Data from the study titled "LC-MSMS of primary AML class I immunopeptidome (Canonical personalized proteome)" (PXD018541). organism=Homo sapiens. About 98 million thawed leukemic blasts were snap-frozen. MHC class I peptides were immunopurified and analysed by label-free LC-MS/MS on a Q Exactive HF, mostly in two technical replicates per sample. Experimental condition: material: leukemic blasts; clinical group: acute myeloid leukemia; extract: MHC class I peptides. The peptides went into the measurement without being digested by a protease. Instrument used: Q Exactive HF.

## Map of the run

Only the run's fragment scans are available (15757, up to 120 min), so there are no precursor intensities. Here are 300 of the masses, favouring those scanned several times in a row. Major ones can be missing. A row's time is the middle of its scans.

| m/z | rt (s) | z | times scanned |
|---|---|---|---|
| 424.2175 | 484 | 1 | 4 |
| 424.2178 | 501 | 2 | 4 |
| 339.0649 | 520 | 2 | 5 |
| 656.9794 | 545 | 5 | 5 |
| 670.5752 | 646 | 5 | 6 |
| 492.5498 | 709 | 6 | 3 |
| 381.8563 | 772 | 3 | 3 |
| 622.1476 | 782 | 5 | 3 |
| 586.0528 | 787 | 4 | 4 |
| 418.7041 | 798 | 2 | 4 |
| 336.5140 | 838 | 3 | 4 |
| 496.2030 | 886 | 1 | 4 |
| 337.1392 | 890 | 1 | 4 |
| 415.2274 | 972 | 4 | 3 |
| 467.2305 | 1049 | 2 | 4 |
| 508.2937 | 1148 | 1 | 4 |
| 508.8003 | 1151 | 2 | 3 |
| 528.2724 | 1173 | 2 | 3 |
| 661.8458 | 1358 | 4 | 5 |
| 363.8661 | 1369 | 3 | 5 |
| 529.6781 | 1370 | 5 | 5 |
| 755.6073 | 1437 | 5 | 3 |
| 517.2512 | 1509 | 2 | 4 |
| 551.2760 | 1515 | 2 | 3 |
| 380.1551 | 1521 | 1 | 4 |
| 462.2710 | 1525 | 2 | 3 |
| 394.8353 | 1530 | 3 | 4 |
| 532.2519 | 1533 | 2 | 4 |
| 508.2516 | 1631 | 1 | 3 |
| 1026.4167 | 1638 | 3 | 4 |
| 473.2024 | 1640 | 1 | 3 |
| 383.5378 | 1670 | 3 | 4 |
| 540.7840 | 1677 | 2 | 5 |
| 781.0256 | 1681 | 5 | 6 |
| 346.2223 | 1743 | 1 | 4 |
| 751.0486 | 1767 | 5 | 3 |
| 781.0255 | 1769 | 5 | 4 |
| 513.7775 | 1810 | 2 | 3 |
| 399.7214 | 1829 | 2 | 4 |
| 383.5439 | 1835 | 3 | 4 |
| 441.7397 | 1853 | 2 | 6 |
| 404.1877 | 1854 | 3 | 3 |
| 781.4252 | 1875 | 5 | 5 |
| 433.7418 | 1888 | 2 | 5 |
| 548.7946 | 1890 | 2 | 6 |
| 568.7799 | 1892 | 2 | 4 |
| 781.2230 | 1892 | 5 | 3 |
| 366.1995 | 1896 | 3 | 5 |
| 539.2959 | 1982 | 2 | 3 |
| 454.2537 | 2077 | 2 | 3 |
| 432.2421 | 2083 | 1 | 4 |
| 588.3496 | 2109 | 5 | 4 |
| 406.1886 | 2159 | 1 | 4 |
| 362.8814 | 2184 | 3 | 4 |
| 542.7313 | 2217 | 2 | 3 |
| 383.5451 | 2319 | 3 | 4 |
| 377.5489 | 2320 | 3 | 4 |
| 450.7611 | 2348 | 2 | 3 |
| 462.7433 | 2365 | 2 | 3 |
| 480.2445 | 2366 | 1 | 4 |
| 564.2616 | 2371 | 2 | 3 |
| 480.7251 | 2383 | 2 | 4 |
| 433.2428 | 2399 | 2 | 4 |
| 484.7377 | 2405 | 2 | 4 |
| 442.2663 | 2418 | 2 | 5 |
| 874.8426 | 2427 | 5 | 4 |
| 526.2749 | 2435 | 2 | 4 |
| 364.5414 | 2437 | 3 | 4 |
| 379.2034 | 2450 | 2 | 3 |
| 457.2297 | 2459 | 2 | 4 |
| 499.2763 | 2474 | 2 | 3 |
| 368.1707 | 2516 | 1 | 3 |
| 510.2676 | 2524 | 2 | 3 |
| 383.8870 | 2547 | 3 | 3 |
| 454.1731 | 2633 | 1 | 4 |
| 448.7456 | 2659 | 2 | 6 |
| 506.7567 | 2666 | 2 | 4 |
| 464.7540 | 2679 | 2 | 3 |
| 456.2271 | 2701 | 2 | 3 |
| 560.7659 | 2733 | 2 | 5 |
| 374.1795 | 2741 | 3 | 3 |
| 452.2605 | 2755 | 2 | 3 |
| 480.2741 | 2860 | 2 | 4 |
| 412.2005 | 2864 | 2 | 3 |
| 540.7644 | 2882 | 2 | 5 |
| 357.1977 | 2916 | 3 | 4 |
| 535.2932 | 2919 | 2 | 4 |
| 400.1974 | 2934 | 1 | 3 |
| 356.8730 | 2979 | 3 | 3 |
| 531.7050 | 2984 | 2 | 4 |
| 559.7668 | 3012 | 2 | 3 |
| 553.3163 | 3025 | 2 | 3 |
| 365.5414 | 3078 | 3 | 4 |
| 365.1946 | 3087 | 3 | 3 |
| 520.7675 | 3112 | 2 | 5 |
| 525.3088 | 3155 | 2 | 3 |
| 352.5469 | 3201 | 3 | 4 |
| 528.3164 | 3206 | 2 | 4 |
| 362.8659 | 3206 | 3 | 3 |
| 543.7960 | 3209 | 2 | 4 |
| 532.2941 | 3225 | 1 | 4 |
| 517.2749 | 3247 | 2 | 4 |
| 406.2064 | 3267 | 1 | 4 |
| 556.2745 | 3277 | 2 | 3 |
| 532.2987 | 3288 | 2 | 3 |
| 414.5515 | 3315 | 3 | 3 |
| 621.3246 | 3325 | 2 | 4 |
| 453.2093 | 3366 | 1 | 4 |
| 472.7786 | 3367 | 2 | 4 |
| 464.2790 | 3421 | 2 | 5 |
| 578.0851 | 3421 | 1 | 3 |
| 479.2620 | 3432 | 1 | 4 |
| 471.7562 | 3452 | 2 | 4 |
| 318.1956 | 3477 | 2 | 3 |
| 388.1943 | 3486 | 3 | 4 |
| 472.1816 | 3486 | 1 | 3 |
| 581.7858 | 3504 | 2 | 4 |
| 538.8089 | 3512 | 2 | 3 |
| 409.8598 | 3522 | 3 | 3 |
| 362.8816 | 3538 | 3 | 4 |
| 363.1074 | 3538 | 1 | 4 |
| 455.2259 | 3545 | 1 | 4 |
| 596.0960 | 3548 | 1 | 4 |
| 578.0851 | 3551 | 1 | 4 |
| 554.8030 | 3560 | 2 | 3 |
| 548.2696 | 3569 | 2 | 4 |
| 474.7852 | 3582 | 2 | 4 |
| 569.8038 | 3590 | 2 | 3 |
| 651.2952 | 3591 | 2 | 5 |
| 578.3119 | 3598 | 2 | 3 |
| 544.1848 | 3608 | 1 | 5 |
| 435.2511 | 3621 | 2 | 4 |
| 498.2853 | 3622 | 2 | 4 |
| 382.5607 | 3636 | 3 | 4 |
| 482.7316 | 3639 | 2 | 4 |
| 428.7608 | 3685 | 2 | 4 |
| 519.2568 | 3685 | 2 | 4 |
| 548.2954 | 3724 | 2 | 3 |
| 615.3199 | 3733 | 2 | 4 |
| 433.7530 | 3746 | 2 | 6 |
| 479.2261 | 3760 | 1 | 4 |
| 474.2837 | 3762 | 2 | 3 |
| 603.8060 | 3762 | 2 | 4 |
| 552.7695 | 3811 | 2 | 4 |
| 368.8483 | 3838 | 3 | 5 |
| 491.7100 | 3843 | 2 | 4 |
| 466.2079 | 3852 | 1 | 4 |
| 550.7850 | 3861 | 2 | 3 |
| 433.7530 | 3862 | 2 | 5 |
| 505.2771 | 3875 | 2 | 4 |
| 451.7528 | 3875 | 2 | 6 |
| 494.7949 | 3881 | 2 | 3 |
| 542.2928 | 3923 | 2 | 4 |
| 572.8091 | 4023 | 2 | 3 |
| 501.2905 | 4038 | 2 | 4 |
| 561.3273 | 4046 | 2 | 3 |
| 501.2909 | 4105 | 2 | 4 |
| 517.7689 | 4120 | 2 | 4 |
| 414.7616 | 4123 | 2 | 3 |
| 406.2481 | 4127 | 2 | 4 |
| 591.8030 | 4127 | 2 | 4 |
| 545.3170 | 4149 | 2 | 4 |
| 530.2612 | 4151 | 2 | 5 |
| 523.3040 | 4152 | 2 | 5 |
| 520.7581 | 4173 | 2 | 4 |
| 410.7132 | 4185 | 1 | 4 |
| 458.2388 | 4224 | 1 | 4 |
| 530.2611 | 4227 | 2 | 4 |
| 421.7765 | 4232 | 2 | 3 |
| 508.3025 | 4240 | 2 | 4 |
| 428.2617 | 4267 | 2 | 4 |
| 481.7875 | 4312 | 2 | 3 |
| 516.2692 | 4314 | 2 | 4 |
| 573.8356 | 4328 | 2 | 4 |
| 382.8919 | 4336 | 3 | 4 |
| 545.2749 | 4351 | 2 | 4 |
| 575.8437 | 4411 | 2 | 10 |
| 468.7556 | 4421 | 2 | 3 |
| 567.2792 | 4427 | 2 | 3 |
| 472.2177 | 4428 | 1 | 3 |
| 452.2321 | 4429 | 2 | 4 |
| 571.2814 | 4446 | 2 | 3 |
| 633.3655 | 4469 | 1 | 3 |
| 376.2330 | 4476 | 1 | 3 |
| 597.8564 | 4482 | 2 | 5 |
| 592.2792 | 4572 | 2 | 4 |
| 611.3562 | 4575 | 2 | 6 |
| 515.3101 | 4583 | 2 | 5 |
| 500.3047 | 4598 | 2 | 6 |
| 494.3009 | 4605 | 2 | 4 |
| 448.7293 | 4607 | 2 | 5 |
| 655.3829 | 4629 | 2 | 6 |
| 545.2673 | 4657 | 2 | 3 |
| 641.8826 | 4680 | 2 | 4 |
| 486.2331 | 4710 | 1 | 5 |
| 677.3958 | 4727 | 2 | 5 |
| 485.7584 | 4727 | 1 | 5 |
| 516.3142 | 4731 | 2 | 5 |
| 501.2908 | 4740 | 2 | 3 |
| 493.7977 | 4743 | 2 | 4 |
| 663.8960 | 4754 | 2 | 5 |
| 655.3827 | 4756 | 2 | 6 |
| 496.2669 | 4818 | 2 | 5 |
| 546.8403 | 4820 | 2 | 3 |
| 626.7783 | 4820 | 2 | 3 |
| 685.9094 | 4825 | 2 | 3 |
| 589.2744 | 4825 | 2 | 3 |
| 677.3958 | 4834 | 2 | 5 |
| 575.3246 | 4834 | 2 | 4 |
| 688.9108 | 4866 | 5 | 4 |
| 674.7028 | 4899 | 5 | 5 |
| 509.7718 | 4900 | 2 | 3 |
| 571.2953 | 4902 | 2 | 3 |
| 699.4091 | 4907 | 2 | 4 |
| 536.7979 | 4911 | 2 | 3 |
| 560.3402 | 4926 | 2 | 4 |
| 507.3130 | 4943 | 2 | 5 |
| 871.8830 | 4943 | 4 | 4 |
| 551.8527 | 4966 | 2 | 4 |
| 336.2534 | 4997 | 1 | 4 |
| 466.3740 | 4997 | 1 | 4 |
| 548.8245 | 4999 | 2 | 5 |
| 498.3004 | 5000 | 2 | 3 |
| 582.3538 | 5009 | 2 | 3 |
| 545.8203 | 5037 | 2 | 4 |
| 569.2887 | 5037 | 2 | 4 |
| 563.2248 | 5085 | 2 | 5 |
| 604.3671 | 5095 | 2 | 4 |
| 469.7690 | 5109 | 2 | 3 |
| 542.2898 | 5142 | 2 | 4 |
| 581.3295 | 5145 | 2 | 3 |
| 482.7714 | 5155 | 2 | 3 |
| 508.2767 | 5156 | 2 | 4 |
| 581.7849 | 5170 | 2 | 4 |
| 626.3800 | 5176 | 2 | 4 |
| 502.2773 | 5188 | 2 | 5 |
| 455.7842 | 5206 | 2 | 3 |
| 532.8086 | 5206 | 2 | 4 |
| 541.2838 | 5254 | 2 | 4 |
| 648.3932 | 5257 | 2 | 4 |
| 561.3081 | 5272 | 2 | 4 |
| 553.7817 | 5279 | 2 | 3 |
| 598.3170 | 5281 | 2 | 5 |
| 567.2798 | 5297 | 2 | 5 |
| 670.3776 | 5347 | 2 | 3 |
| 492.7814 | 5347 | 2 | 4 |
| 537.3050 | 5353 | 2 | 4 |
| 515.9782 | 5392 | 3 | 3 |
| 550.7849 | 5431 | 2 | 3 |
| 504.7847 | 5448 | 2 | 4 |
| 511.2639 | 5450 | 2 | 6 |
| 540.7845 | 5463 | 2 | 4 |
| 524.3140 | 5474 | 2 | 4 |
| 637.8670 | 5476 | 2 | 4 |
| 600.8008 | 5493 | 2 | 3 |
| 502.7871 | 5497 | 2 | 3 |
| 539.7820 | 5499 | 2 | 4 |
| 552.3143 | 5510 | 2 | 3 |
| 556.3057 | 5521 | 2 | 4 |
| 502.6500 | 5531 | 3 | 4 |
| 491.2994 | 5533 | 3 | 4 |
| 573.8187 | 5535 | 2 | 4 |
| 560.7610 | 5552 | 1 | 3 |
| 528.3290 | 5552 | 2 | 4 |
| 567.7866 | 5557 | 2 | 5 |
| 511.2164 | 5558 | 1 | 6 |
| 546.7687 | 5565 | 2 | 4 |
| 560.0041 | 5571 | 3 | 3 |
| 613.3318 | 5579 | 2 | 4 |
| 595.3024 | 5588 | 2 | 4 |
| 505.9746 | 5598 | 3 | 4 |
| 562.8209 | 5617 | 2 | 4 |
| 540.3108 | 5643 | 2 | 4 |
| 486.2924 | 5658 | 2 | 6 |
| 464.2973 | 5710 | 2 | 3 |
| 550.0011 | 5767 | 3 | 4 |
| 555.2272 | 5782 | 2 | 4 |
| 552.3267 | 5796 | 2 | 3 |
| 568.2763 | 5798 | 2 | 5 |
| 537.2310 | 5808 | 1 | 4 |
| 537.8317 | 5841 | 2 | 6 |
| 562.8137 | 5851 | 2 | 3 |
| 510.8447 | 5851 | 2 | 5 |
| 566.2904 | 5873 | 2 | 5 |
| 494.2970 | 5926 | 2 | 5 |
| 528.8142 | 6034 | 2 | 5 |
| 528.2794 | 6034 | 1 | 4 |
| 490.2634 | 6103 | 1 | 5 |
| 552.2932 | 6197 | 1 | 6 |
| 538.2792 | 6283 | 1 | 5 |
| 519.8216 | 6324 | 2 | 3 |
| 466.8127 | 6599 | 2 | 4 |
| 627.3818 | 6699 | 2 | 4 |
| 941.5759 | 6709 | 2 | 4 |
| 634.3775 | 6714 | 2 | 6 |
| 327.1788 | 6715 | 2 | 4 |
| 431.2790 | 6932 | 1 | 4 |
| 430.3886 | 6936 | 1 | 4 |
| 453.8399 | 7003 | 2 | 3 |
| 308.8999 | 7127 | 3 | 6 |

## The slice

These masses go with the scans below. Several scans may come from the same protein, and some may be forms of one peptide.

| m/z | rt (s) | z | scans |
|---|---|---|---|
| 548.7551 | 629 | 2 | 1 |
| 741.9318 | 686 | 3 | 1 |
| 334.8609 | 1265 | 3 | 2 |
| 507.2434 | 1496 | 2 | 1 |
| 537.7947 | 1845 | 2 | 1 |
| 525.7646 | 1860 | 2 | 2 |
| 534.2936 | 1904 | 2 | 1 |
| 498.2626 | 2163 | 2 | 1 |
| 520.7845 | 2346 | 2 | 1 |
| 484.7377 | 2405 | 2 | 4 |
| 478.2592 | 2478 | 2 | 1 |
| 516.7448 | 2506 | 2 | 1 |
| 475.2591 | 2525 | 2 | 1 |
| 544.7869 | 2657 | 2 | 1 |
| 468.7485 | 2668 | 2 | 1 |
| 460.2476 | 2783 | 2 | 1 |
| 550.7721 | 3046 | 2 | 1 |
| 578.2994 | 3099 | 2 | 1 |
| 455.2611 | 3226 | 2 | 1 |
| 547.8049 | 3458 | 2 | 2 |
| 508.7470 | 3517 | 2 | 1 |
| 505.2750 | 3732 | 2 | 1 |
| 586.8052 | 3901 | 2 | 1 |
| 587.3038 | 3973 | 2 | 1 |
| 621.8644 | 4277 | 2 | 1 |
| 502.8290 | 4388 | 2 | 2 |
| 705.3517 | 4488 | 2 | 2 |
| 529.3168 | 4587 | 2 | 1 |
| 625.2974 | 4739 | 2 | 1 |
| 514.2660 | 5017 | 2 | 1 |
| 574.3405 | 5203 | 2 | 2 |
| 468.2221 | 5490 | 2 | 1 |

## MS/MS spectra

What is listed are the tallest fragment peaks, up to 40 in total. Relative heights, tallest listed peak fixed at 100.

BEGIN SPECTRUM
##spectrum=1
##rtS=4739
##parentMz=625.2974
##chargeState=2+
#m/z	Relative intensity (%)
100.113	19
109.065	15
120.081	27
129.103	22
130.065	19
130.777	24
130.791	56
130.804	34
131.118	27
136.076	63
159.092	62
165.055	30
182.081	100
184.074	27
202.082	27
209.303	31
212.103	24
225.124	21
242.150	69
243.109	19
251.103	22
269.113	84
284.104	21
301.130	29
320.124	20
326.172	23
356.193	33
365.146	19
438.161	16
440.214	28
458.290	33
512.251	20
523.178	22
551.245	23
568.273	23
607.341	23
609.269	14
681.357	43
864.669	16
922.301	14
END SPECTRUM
Suggested sequence: IQNPDLWNSY (99%)
Source protein: Protein mono-ADP-ribosyltransferase PARP14 (PARP14, Q460N5)
Matched peaks: y1 at 182.081; y2 at 269.113; b2 at 242.150; b3 at 356.193; b5 at 568.273; b6 at 681.357; y2-H2O at 251.103; y3-H2O at 365.146; b2-NH3 at 225.124; b5-NH3 at 551.245; int. NS-H2O at 184.074; int. NS at 202.082; int. NP at 212.103; int. QN at 243.109; int. WN at 301.130; int. PDL at 326.172; int. NPDL at 440.214; int. PDLW at 512.251; imm Y at 136.076; imm W at 159.092

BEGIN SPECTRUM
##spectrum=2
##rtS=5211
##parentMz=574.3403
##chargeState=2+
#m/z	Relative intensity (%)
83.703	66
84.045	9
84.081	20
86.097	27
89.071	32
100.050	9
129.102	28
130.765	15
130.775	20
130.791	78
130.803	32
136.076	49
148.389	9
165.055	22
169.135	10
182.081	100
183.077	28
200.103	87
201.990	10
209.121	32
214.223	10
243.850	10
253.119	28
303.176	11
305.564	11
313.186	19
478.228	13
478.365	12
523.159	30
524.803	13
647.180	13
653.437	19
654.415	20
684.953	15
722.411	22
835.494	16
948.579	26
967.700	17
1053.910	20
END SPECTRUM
Suggested sequence: AQILKVIEAY (99%)
Source protein: Rho guanine nucleotide exchange factor 7 (ARHGEF7, Q14155) (or a close relative)
Matched peaks: y1 at 182.081; y2 at 253.119; y6 at 722.411; y7 at 835.494; y8 at 948.579; b2 at 200.103; b3 at 313.186; b6 at 653.437; b2-NH3 at 183.077; imm E-H2O at 84.045; imm K-NH3 at 84.081; imm L/I at 86.097; imm Y at 136.076

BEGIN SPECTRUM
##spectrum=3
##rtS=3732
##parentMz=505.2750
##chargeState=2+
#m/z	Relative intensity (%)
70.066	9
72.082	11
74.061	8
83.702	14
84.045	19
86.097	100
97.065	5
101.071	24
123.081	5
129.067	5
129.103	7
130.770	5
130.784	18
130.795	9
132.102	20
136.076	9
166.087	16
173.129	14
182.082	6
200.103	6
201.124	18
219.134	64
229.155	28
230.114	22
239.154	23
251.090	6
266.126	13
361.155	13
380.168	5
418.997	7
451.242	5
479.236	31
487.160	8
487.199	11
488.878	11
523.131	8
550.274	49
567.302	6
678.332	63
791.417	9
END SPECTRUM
Suggested sequence: HQNVAQLSL (99%)
Source protein: Fermitin family homolog 3 (FERMT3, Q86UX7)
Matched peaks: y1 at 132.102; y2 at 219.134; b2 at 266.126; b3 at 380.168; b4 at 479.236; b5 at 550.274; b6 at 678.332; b7 at 791.417; y2-H2O at 201.124; a4 at 451.242; int. AQ at 200.103; imm V at 72.082; imm Q-NH3 at 84.045; imm L/I at 86.097; imm Q at 101.071

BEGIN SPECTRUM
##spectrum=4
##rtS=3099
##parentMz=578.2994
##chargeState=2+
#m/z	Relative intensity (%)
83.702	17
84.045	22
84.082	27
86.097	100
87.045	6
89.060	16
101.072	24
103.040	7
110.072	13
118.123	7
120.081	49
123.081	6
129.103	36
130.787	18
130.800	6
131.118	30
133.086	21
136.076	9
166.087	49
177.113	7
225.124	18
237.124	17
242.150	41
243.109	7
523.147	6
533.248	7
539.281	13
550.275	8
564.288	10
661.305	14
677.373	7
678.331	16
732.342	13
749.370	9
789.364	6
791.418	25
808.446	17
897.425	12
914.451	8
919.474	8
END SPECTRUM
Suggested sequence: LQQGHLNQAF (99%)
Source protein: Enhancer of mRNA-decapping protein 4 (EDC4, Q6P2E9)
Matched peaks: y1 at 166.087; y2 at 237.124; y8 at 914.451; b2 at 242.150; b5 at 564.288; b6 at 677.373; b7 at 791.418; b8 at 919.474; y8-NH3 at 897.425; b2-NH3 at 225.124; int. NQ at 243.109; imm Q-NH3 at 84.045; imm L/I at 86.097; imm Q at 101.072; imm H at 110.072; imm F at 120.081

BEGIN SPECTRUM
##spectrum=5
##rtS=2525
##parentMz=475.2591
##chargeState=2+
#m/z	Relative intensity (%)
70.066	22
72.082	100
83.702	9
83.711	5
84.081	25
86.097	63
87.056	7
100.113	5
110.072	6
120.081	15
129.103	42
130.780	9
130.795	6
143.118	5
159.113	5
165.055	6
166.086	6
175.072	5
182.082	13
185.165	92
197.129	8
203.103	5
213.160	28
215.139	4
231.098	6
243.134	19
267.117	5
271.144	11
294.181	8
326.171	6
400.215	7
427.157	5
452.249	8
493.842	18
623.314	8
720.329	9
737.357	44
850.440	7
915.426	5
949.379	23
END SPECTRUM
Suggested sequence: VLNGNGTKF (99%)
Source protein: Nuclear distribution protein nudE-like 1 (NDEL1, Q9GZM8)
Matched peaks: y1 at 166.086; y2 at 294.181; y4 at 452.249; y6 at 623.314; y7 at 737.357; y8 at 850.440; b2 at 213.160; y7-NH3 at 720.329; a2 at 185.165; imm V at 72.082; imm K-NH3 at 84.081; imm L/I at 86.097; imm N at 87.056; imm F at 120.081

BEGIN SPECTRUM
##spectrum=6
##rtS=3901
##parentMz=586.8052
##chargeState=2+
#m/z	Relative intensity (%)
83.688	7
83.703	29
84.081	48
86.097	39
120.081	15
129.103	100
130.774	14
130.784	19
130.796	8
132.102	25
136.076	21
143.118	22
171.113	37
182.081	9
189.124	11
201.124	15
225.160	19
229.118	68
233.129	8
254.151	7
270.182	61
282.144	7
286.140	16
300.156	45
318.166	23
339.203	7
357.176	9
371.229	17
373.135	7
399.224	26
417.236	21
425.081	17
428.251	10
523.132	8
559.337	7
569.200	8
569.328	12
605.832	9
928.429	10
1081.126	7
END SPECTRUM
Suggested sequence: none found

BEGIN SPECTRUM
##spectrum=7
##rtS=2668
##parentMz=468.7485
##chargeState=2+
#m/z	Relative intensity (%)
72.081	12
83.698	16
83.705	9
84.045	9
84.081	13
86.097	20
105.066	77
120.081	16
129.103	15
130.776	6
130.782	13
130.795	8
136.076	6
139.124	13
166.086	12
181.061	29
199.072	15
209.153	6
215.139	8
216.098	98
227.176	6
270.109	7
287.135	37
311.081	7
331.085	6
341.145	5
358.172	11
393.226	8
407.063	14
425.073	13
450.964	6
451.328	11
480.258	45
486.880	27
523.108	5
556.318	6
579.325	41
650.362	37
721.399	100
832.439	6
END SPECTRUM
Suggested sequence: SQAAVSARF (99%)
Source protein: Syntaxin-binding protein 2 (STXBP2, Q15833)
Matched peaks: y1 at 166.086; y3 at 393.226; y4 at 480.258; y5 at 579.325; y6 at 650.362; y7 at 721.399; b2 at 216.098; b3 at 287.135; b4 at 358.172; y8-NH3 at 832.439; b2-NH3 at 199.072; b3-NH3 at 270.109; b4-NH3 at 341.145; imm V at 72.081; imm Q-NH3 at 84.045; imm F at 120.081

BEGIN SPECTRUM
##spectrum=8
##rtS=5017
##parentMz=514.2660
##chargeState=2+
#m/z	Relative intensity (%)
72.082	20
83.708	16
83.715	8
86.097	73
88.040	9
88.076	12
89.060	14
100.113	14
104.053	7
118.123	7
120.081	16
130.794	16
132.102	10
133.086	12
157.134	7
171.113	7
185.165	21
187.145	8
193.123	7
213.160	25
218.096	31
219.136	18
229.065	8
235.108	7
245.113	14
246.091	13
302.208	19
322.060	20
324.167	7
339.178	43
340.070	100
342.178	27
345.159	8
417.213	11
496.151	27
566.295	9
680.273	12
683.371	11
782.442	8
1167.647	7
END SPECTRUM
Suggested sequence: NMVDIIHSV (90%)
Source protein: Propionyl-CoA carboxylase beta chain, mitochondrial (PCCB, P05166)
Matched peaks: y3 at 342.178; y6 at 683.371; y7 at 782.442; b2 at 246.091; b3 at 345.159; y3-H2O at 324.167; b2-NH3 at 229.065; a2 at 218.096; imm V at 72.082; imm L/I at 86.097; imm D at 88.040; imm M at 104.053

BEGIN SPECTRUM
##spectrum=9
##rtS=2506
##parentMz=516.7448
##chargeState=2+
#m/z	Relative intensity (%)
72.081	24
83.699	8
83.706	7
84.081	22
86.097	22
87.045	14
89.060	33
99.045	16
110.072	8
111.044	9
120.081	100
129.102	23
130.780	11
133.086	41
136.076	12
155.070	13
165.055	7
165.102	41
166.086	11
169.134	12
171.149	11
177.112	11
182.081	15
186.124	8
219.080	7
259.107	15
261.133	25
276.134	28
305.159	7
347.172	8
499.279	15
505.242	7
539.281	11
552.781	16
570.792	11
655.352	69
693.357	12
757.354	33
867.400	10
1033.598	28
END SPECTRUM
Suggested sequence: FQAM(ox)GKTSF (99%)
Source protein: Cytokine-like nuclear factor N-PAC (GLYR1, Q49A26)
Matched peaks: y1 at 166.086; y5 at 539.281; y7 at 757.354; b2 at 276.134; b3 at 347.172; b8 at 867.400; y7-CH4SO at 693.357; b2-NH3 at 259.107; imm K-NH3 at 84.081; imm F at 120.081

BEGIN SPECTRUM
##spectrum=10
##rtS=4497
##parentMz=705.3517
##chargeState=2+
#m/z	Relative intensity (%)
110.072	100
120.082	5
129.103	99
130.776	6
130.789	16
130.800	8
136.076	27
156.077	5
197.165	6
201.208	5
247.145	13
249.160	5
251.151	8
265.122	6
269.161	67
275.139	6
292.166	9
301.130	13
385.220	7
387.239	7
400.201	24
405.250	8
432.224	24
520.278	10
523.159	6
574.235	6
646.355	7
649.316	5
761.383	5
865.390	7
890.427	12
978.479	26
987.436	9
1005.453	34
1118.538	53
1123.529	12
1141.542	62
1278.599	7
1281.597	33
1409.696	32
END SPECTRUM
Suggested sequence: KYLDEDTIYHL (99%)
Source protein: S-adenosylmethionine synthase isoform type-2 (MAT2A, P31153)
Matched peaks: y2 at 269.161; y3 at 432.224; y5 at 646.355; y6 at 761.383; y7 at 890.427; y8 at 1005.453; y9 at 1118.538; y10 at 1281.597; b2 at 292.166; b3 at 405.250; b4 at 520.278; b5 at 649.316; b7 at 865.390; b8 at 978.479; b9 at 1141.542; b10 at 1278.599; y2-H2O at 251.151; y8-H2O at 987.436; b2-NH3 at 275.139; b3-H2O at 387.239; b9-H2O at 1123.529; parent at 1409.696; int. YH at 301.130; imm H at 110.072; imm Y at 136.076

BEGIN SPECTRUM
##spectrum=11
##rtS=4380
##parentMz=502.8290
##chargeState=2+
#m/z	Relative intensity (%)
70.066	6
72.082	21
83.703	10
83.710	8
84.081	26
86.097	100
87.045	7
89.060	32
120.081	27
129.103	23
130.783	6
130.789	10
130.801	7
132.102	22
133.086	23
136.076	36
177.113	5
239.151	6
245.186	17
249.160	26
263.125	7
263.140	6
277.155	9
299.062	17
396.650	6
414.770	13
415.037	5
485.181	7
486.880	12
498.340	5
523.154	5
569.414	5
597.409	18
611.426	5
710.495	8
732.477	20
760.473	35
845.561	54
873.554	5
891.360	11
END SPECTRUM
Suggested sequence: KQKLVYIL (99%)
Source protein: Splicing factor 3B subunit 3 (SF3B3, Q15393)
Matched peaks: y1 at 132.102; y2 at 245.186; b4 at 498.340; b5 at 597.409; b6 at 760.473; b7 at 873.554; b2-H2O at 239.151; a5 at 569.414; a6 at 732.477; a7 at 845.561; imm V at 72.082; imm K-NH3 at 84.081; imm L/I at 86.097; imm Y at 136.076

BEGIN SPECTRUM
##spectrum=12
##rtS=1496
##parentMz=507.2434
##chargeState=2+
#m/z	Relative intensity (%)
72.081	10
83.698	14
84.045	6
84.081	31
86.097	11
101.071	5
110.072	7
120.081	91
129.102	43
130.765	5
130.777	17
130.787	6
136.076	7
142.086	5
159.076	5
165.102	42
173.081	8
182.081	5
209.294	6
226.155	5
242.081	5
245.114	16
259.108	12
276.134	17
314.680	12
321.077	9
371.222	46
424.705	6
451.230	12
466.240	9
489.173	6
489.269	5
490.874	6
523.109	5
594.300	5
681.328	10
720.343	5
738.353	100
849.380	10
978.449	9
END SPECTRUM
Suggested sequence: FQGSQGRAY (99%)
Source protein: Protein yippee-like 3 (YPEL3, P61236) (or a close relative)
Matched peaks: y1 at 182.081; y4 at 466.240; y5 at 594.300; y6 at 681.328; y7 at 738.353; b2 at 276.134; y7-H2O at 720.343; y8-NH3 at 849.380; y8-H2O²⁺ at 424.705; b2-NH3 at 259.108; imm Q-NH3 at 84.045; imm Q at 101.071; imm F at 120.081; imm Y at 136.076

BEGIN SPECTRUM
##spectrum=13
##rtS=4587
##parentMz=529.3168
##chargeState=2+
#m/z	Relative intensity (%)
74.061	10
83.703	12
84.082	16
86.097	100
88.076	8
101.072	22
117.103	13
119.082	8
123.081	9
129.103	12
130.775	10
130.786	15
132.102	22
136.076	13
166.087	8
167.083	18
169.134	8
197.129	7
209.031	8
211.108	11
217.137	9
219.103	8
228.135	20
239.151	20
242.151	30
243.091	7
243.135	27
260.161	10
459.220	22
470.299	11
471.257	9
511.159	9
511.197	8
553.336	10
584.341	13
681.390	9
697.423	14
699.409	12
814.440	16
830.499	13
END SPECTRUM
Suggested sequence: VQKDILTQL (99%)
Source protein: RecQ-like DNA helicase BLM (BLM, P54132)
Matched peaks: y1 at 132.102; y2 at 260.161; y7 at 830.499; b2 at 228.135; b4 at 471.257; b5 at 584.341; b6 at 697.423; y2-H2O at 242.151; y2-NH3 at 243.135; b2-NH3 at 211.108; int. KDIL at 470.299; imm T at 74.061; imm K-NH3 at 84.082; imm L/I at 86.097; imm Q at 101.072

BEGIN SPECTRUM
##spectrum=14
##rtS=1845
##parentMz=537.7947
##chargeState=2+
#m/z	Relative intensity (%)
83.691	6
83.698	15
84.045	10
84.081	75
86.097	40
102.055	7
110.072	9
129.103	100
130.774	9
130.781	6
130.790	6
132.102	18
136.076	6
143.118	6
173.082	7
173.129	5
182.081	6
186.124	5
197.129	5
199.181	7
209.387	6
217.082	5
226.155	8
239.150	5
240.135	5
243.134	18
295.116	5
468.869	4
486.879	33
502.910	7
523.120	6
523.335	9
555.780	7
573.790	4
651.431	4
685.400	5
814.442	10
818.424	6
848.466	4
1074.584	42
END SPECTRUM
Suggested sequence: KQKNVSEEL (99%)
Source protein: Splicing factor 3B subunit 3 (SF3B3, Q15393)
Matched peaks: y1 at 132.102; y7 at 818.424; b6 at 685.400; b7 at 814.442; y2-H2O at 243.134; b2-H2O at 239.150; b2-NH3 at 240.135; parent at 1074.584; imm E-H2O at 84.045; imm K-NH3 at 84.081; imm L/I at 86.097; imm E at 102.055

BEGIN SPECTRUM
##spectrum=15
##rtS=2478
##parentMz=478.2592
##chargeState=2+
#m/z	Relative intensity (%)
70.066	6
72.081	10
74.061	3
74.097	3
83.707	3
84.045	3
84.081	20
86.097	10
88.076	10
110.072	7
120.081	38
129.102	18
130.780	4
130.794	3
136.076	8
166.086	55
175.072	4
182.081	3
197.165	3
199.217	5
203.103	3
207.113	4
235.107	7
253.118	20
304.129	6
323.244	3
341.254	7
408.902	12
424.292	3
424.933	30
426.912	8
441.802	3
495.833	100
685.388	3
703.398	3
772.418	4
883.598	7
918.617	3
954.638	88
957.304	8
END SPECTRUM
Suggested sequence: KVITSSSSF (90%)
Source protein: Zinc finger protein 721 (ZNF721, Q8TF20)
Matched peaks: y1 at 166.086; y2 at 253.118; b3 at 341.254; b7 at 703.398; y2-H2O at 235.107; b3-H2O at 323.244; b4-H2O at 424.292; b7-H2O at 685.388; b8-H2O at 772.418; imm V at 72.081; imm T at 74.061; imm K-NH3 at 84.081; imm L/I at 86.097; imm F at 120.081

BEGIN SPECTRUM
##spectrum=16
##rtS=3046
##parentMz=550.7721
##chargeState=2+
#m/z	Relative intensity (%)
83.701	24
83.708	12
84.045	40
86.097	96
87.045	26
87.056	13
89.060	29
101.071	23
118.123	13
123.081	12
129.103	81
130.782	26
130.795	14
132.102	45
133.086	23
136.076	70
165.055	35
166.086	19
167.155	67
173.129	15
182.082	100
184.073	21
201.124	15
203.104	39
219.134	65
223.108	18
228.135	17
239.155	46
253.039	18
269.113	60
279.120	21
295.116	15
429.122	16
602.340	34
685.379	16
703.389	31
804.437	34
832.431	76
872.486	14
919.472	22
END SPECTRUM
Suggested sequence: RIFANTESY (99%)
Source protein: Nuclear cap-binding protein subunit 1 (NCBP1, Q09161)
Matched peaks: y1 at 182.082; y2 at 269.113; b5 at 602.340; b6 at 703.389; b7 at 832.431; b8 at 919.472; b6-H2O at 685.379; a7 at 804.437; imm E-H2O at 84.045; imm L/I at 86.097; imm N at 87.056; imm Y at 136.076

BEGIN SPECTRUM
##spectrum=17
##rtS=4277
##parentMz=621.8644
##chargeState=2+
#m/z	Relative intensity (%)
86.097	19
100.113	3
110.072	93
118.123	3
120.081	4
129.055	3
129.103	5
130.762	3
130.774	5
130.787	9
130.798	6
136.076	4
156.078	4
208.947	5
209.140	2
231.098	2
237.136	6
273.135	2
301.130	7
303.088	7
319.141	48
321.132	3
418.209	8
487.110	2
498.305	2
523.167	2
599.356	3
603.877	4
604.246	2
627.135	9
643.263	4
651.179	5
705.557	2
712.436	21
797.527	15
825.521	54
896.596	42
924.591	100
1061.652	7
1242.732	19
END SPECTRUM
Suggested sequence: RVIETLIVHY (99%)
Source protein: Rho GTPase-activating protein 45 (ARHGAP45, Q92619)
Matched peaks: y2 at 319.141; y3 at 418.209; b4 at 498.305; b5 at 599.356; b6 at 712.436; b7 at 825.521; b8 at 924.591; b9 at 1061.652; y2-H2O at 301.130; a7 at 797.527; a8 at 896.596; parent at 1242.732; int. VH-CO at 209.140; int. ET at 231.098; int. VH at 237.136; imm L/I at 86.097; imm H at 110.072; imm Y at 136.076

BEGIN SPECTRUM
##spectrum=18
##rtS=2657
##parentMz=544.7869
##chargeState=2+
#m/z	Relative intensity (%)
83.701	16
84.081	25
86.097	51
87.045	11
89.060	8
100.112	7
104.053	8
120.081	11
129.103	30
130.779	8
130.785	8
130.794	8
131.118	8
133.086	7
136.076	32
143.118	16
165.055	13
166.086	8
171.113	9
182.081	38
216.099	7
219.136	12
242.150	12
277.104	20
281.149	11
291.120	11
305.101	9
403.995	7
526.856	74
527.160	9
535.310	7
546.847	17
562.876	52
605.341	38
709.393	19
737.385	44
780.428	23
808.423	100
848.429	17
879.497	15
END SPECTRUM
Suggested sequence: GLARHAMAVY (99%)
Source protein: Pre-mRNA-splicing factor SYF1 (XAB2, Q9HCS7)
Matched peaks: y1 at 182.081; y2 at 281.149; b2 at 171.113; b3 at 242.150; b5 at 535.310; b7 at 737.385; b8 at 808.423; a2 at 143.118; a7 at 709.393; a8 at 780.428; imm L/I at 86.097; imm M at 104.053; imm Y at 136.076

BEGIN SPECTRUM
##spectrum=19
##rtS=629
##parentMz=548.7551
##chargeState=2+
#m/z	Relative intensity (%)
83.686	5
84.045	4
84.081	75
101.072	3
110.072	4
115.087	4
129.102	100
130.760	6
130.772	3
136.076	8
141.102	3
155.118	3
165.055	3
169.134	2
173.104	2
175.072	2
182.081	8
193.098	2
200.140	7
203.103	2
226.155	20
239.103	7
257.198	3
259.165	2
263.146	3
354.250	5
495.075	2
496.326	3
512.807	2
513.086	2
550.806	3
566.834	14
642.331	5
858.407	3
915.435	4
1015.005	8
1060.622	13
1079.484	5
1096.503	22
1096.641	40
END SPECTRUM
Suggested sequence: NQRKDSEGY (90%)
Source protein: Striatin-interacting protein 1 (STRIP1, Q5VSL9)
Matched peaks: y1 at 182.081; y2 at 239.103; b5 at 642.331; b7 at 858.407; b8 at 915.435; parent at 1096.503; imm E-H2O at 84.045; imm K-NH3 at 84.081; imm Q at 101.072; imm Y at 136.076

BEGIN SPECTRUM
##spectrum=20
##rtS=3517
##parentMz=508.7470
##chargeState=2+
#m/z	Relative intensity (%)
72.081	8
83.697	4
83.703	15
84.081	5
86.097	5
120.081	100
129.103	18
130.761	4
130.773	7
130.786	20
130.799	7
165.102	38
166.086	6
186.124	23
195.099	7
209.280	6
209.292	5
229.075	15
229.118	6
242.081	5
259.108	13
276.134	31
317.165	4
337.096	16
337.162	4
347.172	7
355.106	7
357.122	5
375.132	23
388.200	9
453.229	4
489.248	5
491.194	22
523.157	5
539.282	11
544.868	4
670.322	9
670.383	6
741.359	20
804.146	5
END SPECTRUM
Compared with scan 9, this peptide measures about 16.00 Da lighter. Recurring here: that scan's b2, b3, y1 and y5. Moved by the same mass: that scan's y7 to 741.359.
Suggested sequence: FQAMGKTSF (99%)
Source protein: Cytokine-like nuclear factor N-PAC (GLYR1, Q49A26)
Matched peaks: y1 at 166.086; y5 at 539.282; y6 at 670.322; y7 at 741.359; b2 at 276.134; b3 at 347.172; b2-NH3 at 259.108; int. MGK at 317.165; int. AMGK at 388.200; imm K-NH3 at 84.081; imm F at 120.081

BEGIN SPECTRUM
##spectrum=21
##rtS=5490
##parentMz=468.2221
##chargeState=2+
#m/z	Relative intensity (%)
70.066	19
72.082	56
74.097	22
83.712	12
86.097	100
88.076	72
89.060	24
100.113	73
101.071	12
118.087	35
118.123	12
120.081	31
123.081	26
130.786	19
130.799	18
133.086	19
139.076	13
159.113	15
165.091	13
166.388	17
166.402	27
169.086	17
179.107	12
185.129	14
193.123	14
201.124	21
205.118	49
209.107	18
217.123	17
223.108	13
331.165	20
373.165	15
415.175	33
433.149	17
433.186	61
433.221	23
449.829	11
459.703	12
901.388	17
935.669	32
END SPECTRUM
Suggested sequence: none found

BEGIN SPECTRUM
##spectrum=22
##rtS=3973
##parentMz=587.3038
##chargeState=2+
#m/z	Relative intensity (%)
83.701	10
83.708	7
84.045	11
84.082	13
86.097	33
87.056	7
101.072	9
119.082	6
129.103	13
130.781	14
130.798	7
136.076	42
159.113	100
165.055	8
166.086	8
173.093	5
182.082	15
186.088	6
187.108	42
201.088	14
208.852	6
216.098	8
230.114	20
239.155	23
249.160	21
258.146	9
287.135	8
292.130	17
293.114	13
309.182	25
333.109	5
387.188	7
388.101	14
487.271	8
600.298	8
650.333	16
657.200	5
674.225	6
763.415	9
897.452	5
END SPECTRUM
Suggested sequence: YLKNMITQY (99%)
Source protein: Importin-7 (IPO7, O95373)
Matched peaks: y1 at 182.082; y7 at 897.452; b5 at 650.333; b6 at 763.415; y2-H2O at 292.130; y2-NH3 at 293.114; a2 at 249.160; int. LKNM at 487.271; imm Q-NH3 at 84.045; imm K-NH3 at 84.082; imm L/I at 86.097; imm N at 87.056; imm Q at 101.072; imm Y at 136.076

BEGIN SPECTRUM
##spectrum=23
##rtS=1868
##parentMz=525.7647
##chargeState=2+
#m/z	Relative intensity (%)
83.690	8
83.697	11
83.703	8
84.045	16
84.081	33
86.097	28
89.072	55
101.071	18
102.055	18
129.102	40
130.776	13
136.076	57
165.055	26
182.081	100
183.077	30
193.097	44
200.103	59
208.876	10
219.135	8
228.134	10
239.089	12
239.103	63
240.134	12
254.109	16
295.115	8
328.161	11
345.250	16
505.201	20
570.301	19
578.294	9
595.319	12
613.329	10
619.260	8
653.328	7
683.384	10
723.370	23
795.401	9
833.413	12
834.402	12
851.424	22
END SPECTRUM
Suggested sequence: AQQKNLEGY (99%)
Source protein: Septin-7 (SEPTIN7, Q16181)
Matched peaks: y1 at 182.081; y2 at 239.103; y6 at 723.370; y7 at 851.424; b2 at 200.103; b3 at 328.161; b5 at 570.301; b6 at 683.384; y7-H2O at 833.413; y7-NH3 at 834.402; b2-NH3 at 183.077; b7-NH3 at 795.401; int. NL at 228.134; imm E-H2O at 84.045; imm K-NH3 at 84.081; imm L/I at 86.097; imm Q at 101.071; imm E at 102.055; imm Y at 136.076

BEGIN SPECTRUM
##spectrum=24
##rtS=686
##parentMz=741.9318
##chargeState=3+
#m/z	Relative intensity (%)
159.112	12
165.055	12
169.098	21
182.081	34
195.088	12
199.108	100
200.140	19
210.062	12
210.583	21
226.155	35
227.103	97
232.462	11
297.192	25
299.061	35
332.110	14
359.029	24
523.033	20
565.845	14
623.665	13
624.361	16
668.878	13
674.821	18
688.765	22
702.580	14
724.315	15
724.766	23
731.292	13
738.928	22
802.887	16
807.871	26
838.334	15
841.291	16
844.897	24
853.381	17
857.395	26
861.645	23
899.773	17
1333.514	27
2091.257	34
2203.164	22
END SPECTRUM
Suggested sequence: not identified

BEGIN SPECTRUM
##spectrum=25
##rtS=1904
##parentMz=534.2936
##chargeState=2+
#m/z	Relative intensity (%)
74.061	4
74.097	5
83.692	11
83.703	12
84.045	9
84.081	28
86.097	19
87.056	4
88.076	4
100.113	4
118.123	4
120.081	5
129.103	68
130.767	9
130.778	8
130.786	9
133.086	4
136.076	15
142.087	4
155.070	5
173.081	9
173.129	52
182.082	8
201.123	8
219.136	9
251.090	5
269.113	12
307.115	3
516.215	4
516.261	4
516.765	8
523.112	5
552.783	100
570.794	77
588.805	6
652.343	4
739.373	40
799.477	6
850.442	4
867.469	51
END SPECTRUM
Suggested sequence: SLKSRVQSY (85%)
Source protein: Presenilin-associated rhomboid-like protein, mitochondrial (PARL, Q9H300)
Matched peaks: y1 at 182.082; y2 at 269.113; y5 at 652.343; y6 at 739.373; y7 at 867.469; b2 at 201.123; b7 at 799.477; y7-NH3 at 850.442; a2 at 173.129; imm Q-NH3 at 84.045; imm K-NH3 at 84.081; imm L/I at 86.097; imm Y at 136.076

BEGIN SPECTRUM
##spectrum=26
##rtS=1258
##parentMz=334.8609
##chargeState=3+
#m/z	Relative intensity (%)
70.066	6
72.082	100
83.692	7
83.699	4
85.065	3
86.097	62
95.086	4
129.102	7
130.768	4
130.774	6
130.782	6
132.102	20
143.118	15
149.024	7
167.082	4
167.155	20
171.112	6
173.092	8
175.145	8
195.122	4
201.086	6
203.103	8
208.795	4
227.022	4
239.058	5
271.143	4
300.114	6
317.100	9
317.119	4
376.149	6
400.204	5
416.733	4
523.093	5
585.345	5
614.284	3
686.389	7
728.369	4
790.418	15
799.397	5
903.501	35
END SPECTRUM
Suggested sequence: no reliable match

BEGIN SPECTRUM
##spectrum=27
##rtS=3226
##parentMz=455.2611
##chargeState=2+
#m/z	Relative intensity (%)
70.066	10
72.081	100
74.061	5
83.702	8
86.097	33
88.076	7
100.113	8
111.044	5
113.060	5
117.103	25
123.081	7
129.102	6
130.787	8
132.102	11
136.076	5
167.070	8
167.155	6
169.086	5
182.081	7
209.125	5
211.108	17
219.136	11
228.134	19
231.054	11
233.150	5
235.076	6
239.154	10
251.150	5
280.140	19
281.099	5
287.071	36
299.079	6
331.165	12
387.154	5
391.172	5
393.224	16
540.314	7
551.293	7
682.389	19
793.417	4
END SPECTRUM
Suggested sequence: VQAAHLGTL (99%)
Source protein: E3 ubiquitin-protein ligase UBR4 (UBR4, Q5T4S7)
Matched peaks: y1 at 132.102; y2 at 233.150; y5 at 540.314; y7 at 682.389; b2 at 228.134; y8-NH3 at 793.417; b2-NH3 at 211.108; int. HL at 251.150; int. AAH at 280.140; int. AAHL at 393.224; imm V at 72.081; imm T at 74.061; imm L/I at 86.097

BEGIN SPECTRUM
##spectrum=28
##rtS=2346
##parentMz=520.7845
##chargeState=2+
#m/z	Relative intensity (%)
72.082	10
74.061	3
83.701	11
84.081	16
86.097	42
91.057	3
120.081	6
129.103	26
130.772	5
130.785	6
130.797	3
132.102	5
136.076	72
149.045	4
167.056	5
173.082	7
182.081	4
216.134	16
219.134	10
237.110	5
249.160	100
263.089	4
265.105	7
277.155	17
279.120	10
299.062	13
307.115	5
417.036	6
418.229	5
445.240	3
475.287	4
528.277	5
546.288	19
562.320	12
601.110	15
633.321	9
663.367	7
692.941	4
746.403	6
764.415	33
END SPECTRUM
Suggested sequence: YITTSKQSL (99%)
Source protein: Structural maintenance of chromosomes protein 1A (SMC1A, Q14683)
Matched peaks: y1 at 132.102; y2 at 219.134; y4 at 475.287; y5 at 562.320; y6 at 663.367; y7 at 764.415; b2 at 277.155; y7-H2O at 746.403; a2 at 249.160; int. SK at 216.134; int. TTSK at 418.229; int. TSKQ at 445.240; imm T at 74.061; imm K-NH3 at 84.081; imm L/I at 86.097; imm Y at 136.076

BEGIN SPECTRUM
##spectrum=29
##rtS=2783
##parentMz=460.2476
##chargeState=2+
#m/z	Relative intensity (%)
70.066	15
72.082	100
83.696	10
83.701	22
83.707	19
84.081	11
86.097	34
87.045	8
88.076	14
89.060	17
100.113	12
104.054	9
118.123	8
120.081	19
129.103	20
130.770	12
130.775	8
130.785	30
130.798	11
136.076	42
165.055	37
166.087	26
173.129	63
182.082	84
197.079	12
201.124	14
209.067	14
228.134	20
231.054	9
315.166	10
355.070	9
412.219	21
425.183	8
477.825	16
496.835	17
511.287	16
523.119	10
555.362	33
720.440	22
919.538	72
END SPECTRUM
Suggested sequence: no peptide assigned

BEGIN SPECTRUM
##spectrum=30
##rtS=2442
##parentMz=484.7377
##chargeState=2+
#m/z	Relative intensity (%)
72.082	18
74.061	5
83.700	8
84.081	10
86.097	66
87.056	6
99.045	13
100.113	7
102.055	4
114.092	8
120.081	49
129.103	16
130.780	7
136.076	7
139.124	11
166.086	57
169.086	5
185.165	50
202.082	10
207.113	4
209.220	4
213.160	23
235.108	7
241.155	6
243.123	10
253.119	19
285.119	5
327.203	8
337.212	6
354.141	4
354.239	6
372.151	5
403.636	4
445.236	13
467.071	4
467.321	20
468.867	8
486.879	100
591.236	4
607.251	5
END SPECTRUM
Suggested sequence: IVNSTSNSF (95%)
Source protein: Protein mono-ADP-ribosyltransferase PARP14 (PARP14, Q460N5)
Matched peaks: y1 at 166.086; y2 at 253.119; b2 at 213.160; b3 at 327.203; y2-H2O at 235.108; a2 at 185.165; int. NS at 202.082; imm V at 72.082; imm T at 74.061; imm L/I at 86.097; imm N at 87.056; imm F at 120.081

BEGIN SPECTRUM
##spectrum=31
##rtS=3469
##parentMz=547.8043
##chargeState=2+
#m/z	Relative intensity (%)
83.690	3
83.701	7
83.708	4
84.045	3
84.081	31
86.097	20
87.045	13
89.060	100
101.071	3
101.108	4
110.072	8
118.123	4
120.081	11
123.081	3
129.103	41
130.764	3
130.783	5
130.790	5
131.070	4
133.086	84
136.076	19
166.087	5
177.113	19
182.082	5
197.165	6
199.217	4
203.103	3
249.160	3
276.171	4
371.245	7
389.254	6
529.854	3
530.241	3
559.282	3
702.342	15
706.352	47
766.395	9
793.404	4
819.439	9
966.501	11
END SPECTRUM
Suggested sequence: KFIPESARF (99%)
Source protein: Putative transporter SVOPL (SVOPL, Q8N434)
Matched peaks: y1 at 166.087; y6 at 706.352; y7 at 819.439; y8 at 966.501; b2 at 276.171; b3 at 389.254; b3-H2O at 371.245; a1 at 101.108; imm E-H2O at 84.045; imm K-NH3 at 84.081; imm L/I at 86.097; imm F at 120.081

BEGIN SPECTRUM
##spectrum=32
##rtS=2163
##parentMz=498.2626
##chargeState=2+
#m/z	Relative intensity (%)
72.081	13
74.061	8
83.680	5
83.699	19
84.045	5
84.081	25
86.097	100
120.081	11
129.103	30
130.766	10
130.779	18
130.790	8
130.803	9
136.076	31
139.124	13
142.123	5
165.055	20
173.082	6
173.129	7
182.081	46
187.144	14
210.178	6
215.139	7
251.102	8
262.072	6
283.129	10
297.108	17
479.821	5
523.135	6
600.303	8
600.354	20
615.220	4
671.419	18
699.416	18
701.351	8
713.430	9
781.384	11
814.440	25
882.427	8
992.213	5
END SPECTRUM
Suggested sequence: ITSRAAVDY (99%)
Source protein: S-adenosylmethionine synthase isoform type-2 (MAT2A, P31153)
Matched peaks: y1 at 182.081; y2 at 297.108; y7 at 781.384; y8 at 882.427; b2 at 215.139; b7 at 699.416; b8 at 814.440; a2 at 187.144; a7 at 671.419; imm V at 72.081; imm T at 74.061; imm L/I at 86.097; imm Y at 136.076

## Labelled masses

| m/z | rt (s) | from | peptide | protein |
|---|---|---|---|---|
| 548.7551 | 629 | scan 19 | NQRKDSEGY | STRIP1 |
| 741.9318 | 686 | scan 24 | not assigned | - |
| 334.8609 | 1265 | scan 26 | not assigned | - |
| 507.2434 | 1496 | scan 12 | FQGSQGRAY | YPEL3 (or a close relative) |
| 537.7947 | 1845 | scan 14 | KQKNVSEEL | SF3B3 |
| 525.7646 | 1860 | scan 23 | AQQKNLEGY | SEPTIN7 |
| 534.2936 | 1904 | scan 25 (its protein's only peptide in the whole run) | SLKSRVQSY | PARL (rests on one peptide) |
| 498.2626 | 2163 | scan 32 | ITSRAAVDY | MAT2A |
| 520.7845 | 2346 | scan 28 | YITTSKQSL | SMC1A |
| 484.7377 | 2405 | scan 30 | IVNSTSNSF | PARP14 |
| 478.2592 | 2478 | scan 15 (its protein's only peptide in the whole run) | KVITSSSSF | ZNF721 (rests on one peptide) |
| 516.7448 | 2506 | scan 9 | FQAM(ox)GKTSF | GLYR1 |
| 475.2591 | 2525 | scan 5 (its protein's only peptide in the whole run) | VLNGNGTKF | NDEL1 (rests on one peptide) |
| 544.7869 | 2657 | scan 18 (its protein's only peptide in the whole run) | GLARHAMAVY | XAB2 (rests on one peptide) |
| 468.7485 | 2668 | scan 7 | SQAAVSARF | STXBP2 |
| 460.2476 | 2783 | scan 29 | not assigned | - |
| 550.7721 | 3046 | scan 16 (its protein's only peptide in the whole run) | RIFANTESY | NCBP1 (rests on one peptide) |
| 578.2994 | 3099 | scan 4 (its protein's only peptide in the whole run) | LQQGHLNQAF | EDC4 (rests on one peptide) |
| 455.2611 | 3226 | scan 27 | VQAAHLGTL | UBR4 |
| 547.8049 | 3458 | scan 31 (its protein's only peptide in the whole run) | KFIPESARF | SVOPL (rests on one peptide) |
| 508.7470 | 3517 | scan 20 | FQAMGKTSF | GLYR1 |
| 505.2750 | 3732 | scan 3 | HQNVAQLSL | FERMT3 |
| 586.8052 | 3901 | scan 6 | not assigned | - |
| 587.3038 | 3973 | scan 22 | YLKNMITQY | IPO7 |
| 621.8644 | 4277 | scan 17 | RVIETLIVHY | ARHGAP45 |
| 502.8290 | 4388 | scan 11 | KQKLVYIL | SF3B3 |
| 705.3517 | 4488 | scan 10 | KYLDEDTIYHL | MAT2A |
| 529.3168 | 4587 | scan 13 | VQKDILTQL | BLM |
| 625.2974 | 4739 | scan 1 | IQNPDLWNSY | PARP14 |
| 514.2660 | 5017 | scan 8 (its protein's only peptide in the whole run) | NMVDIIHSV | PCCB (rests on one peptide) |
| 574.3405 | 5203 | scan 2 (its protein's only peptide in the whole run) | AQILKVIEAY | ARHGEF7 (or a close relative) (rests on one peptide) |
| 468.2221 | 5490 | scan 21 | not assigned | - |

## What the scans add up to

- Scans 1 and 30: 2 peptides of Protein mono-ADP-ribosyltransferase PARP14 (PARP14, Q460N5). These scans cover residues 1244-1252 and 1651-1660 of its 1801 residues.
- Scans 10 and 32: 2 peptides of S-adenosylmethionine synthase isoform type-2 (MAT2A, P31153). These scans cover residues 71-79 and 234-244 of its 395 residues.
- Scans 11 and 14: 2 peptides of Splicing factor 3B subunit 3 (SF3B3, Q15393). These scans cover residues 137-144 and 1189-1197 of its 1217 residues.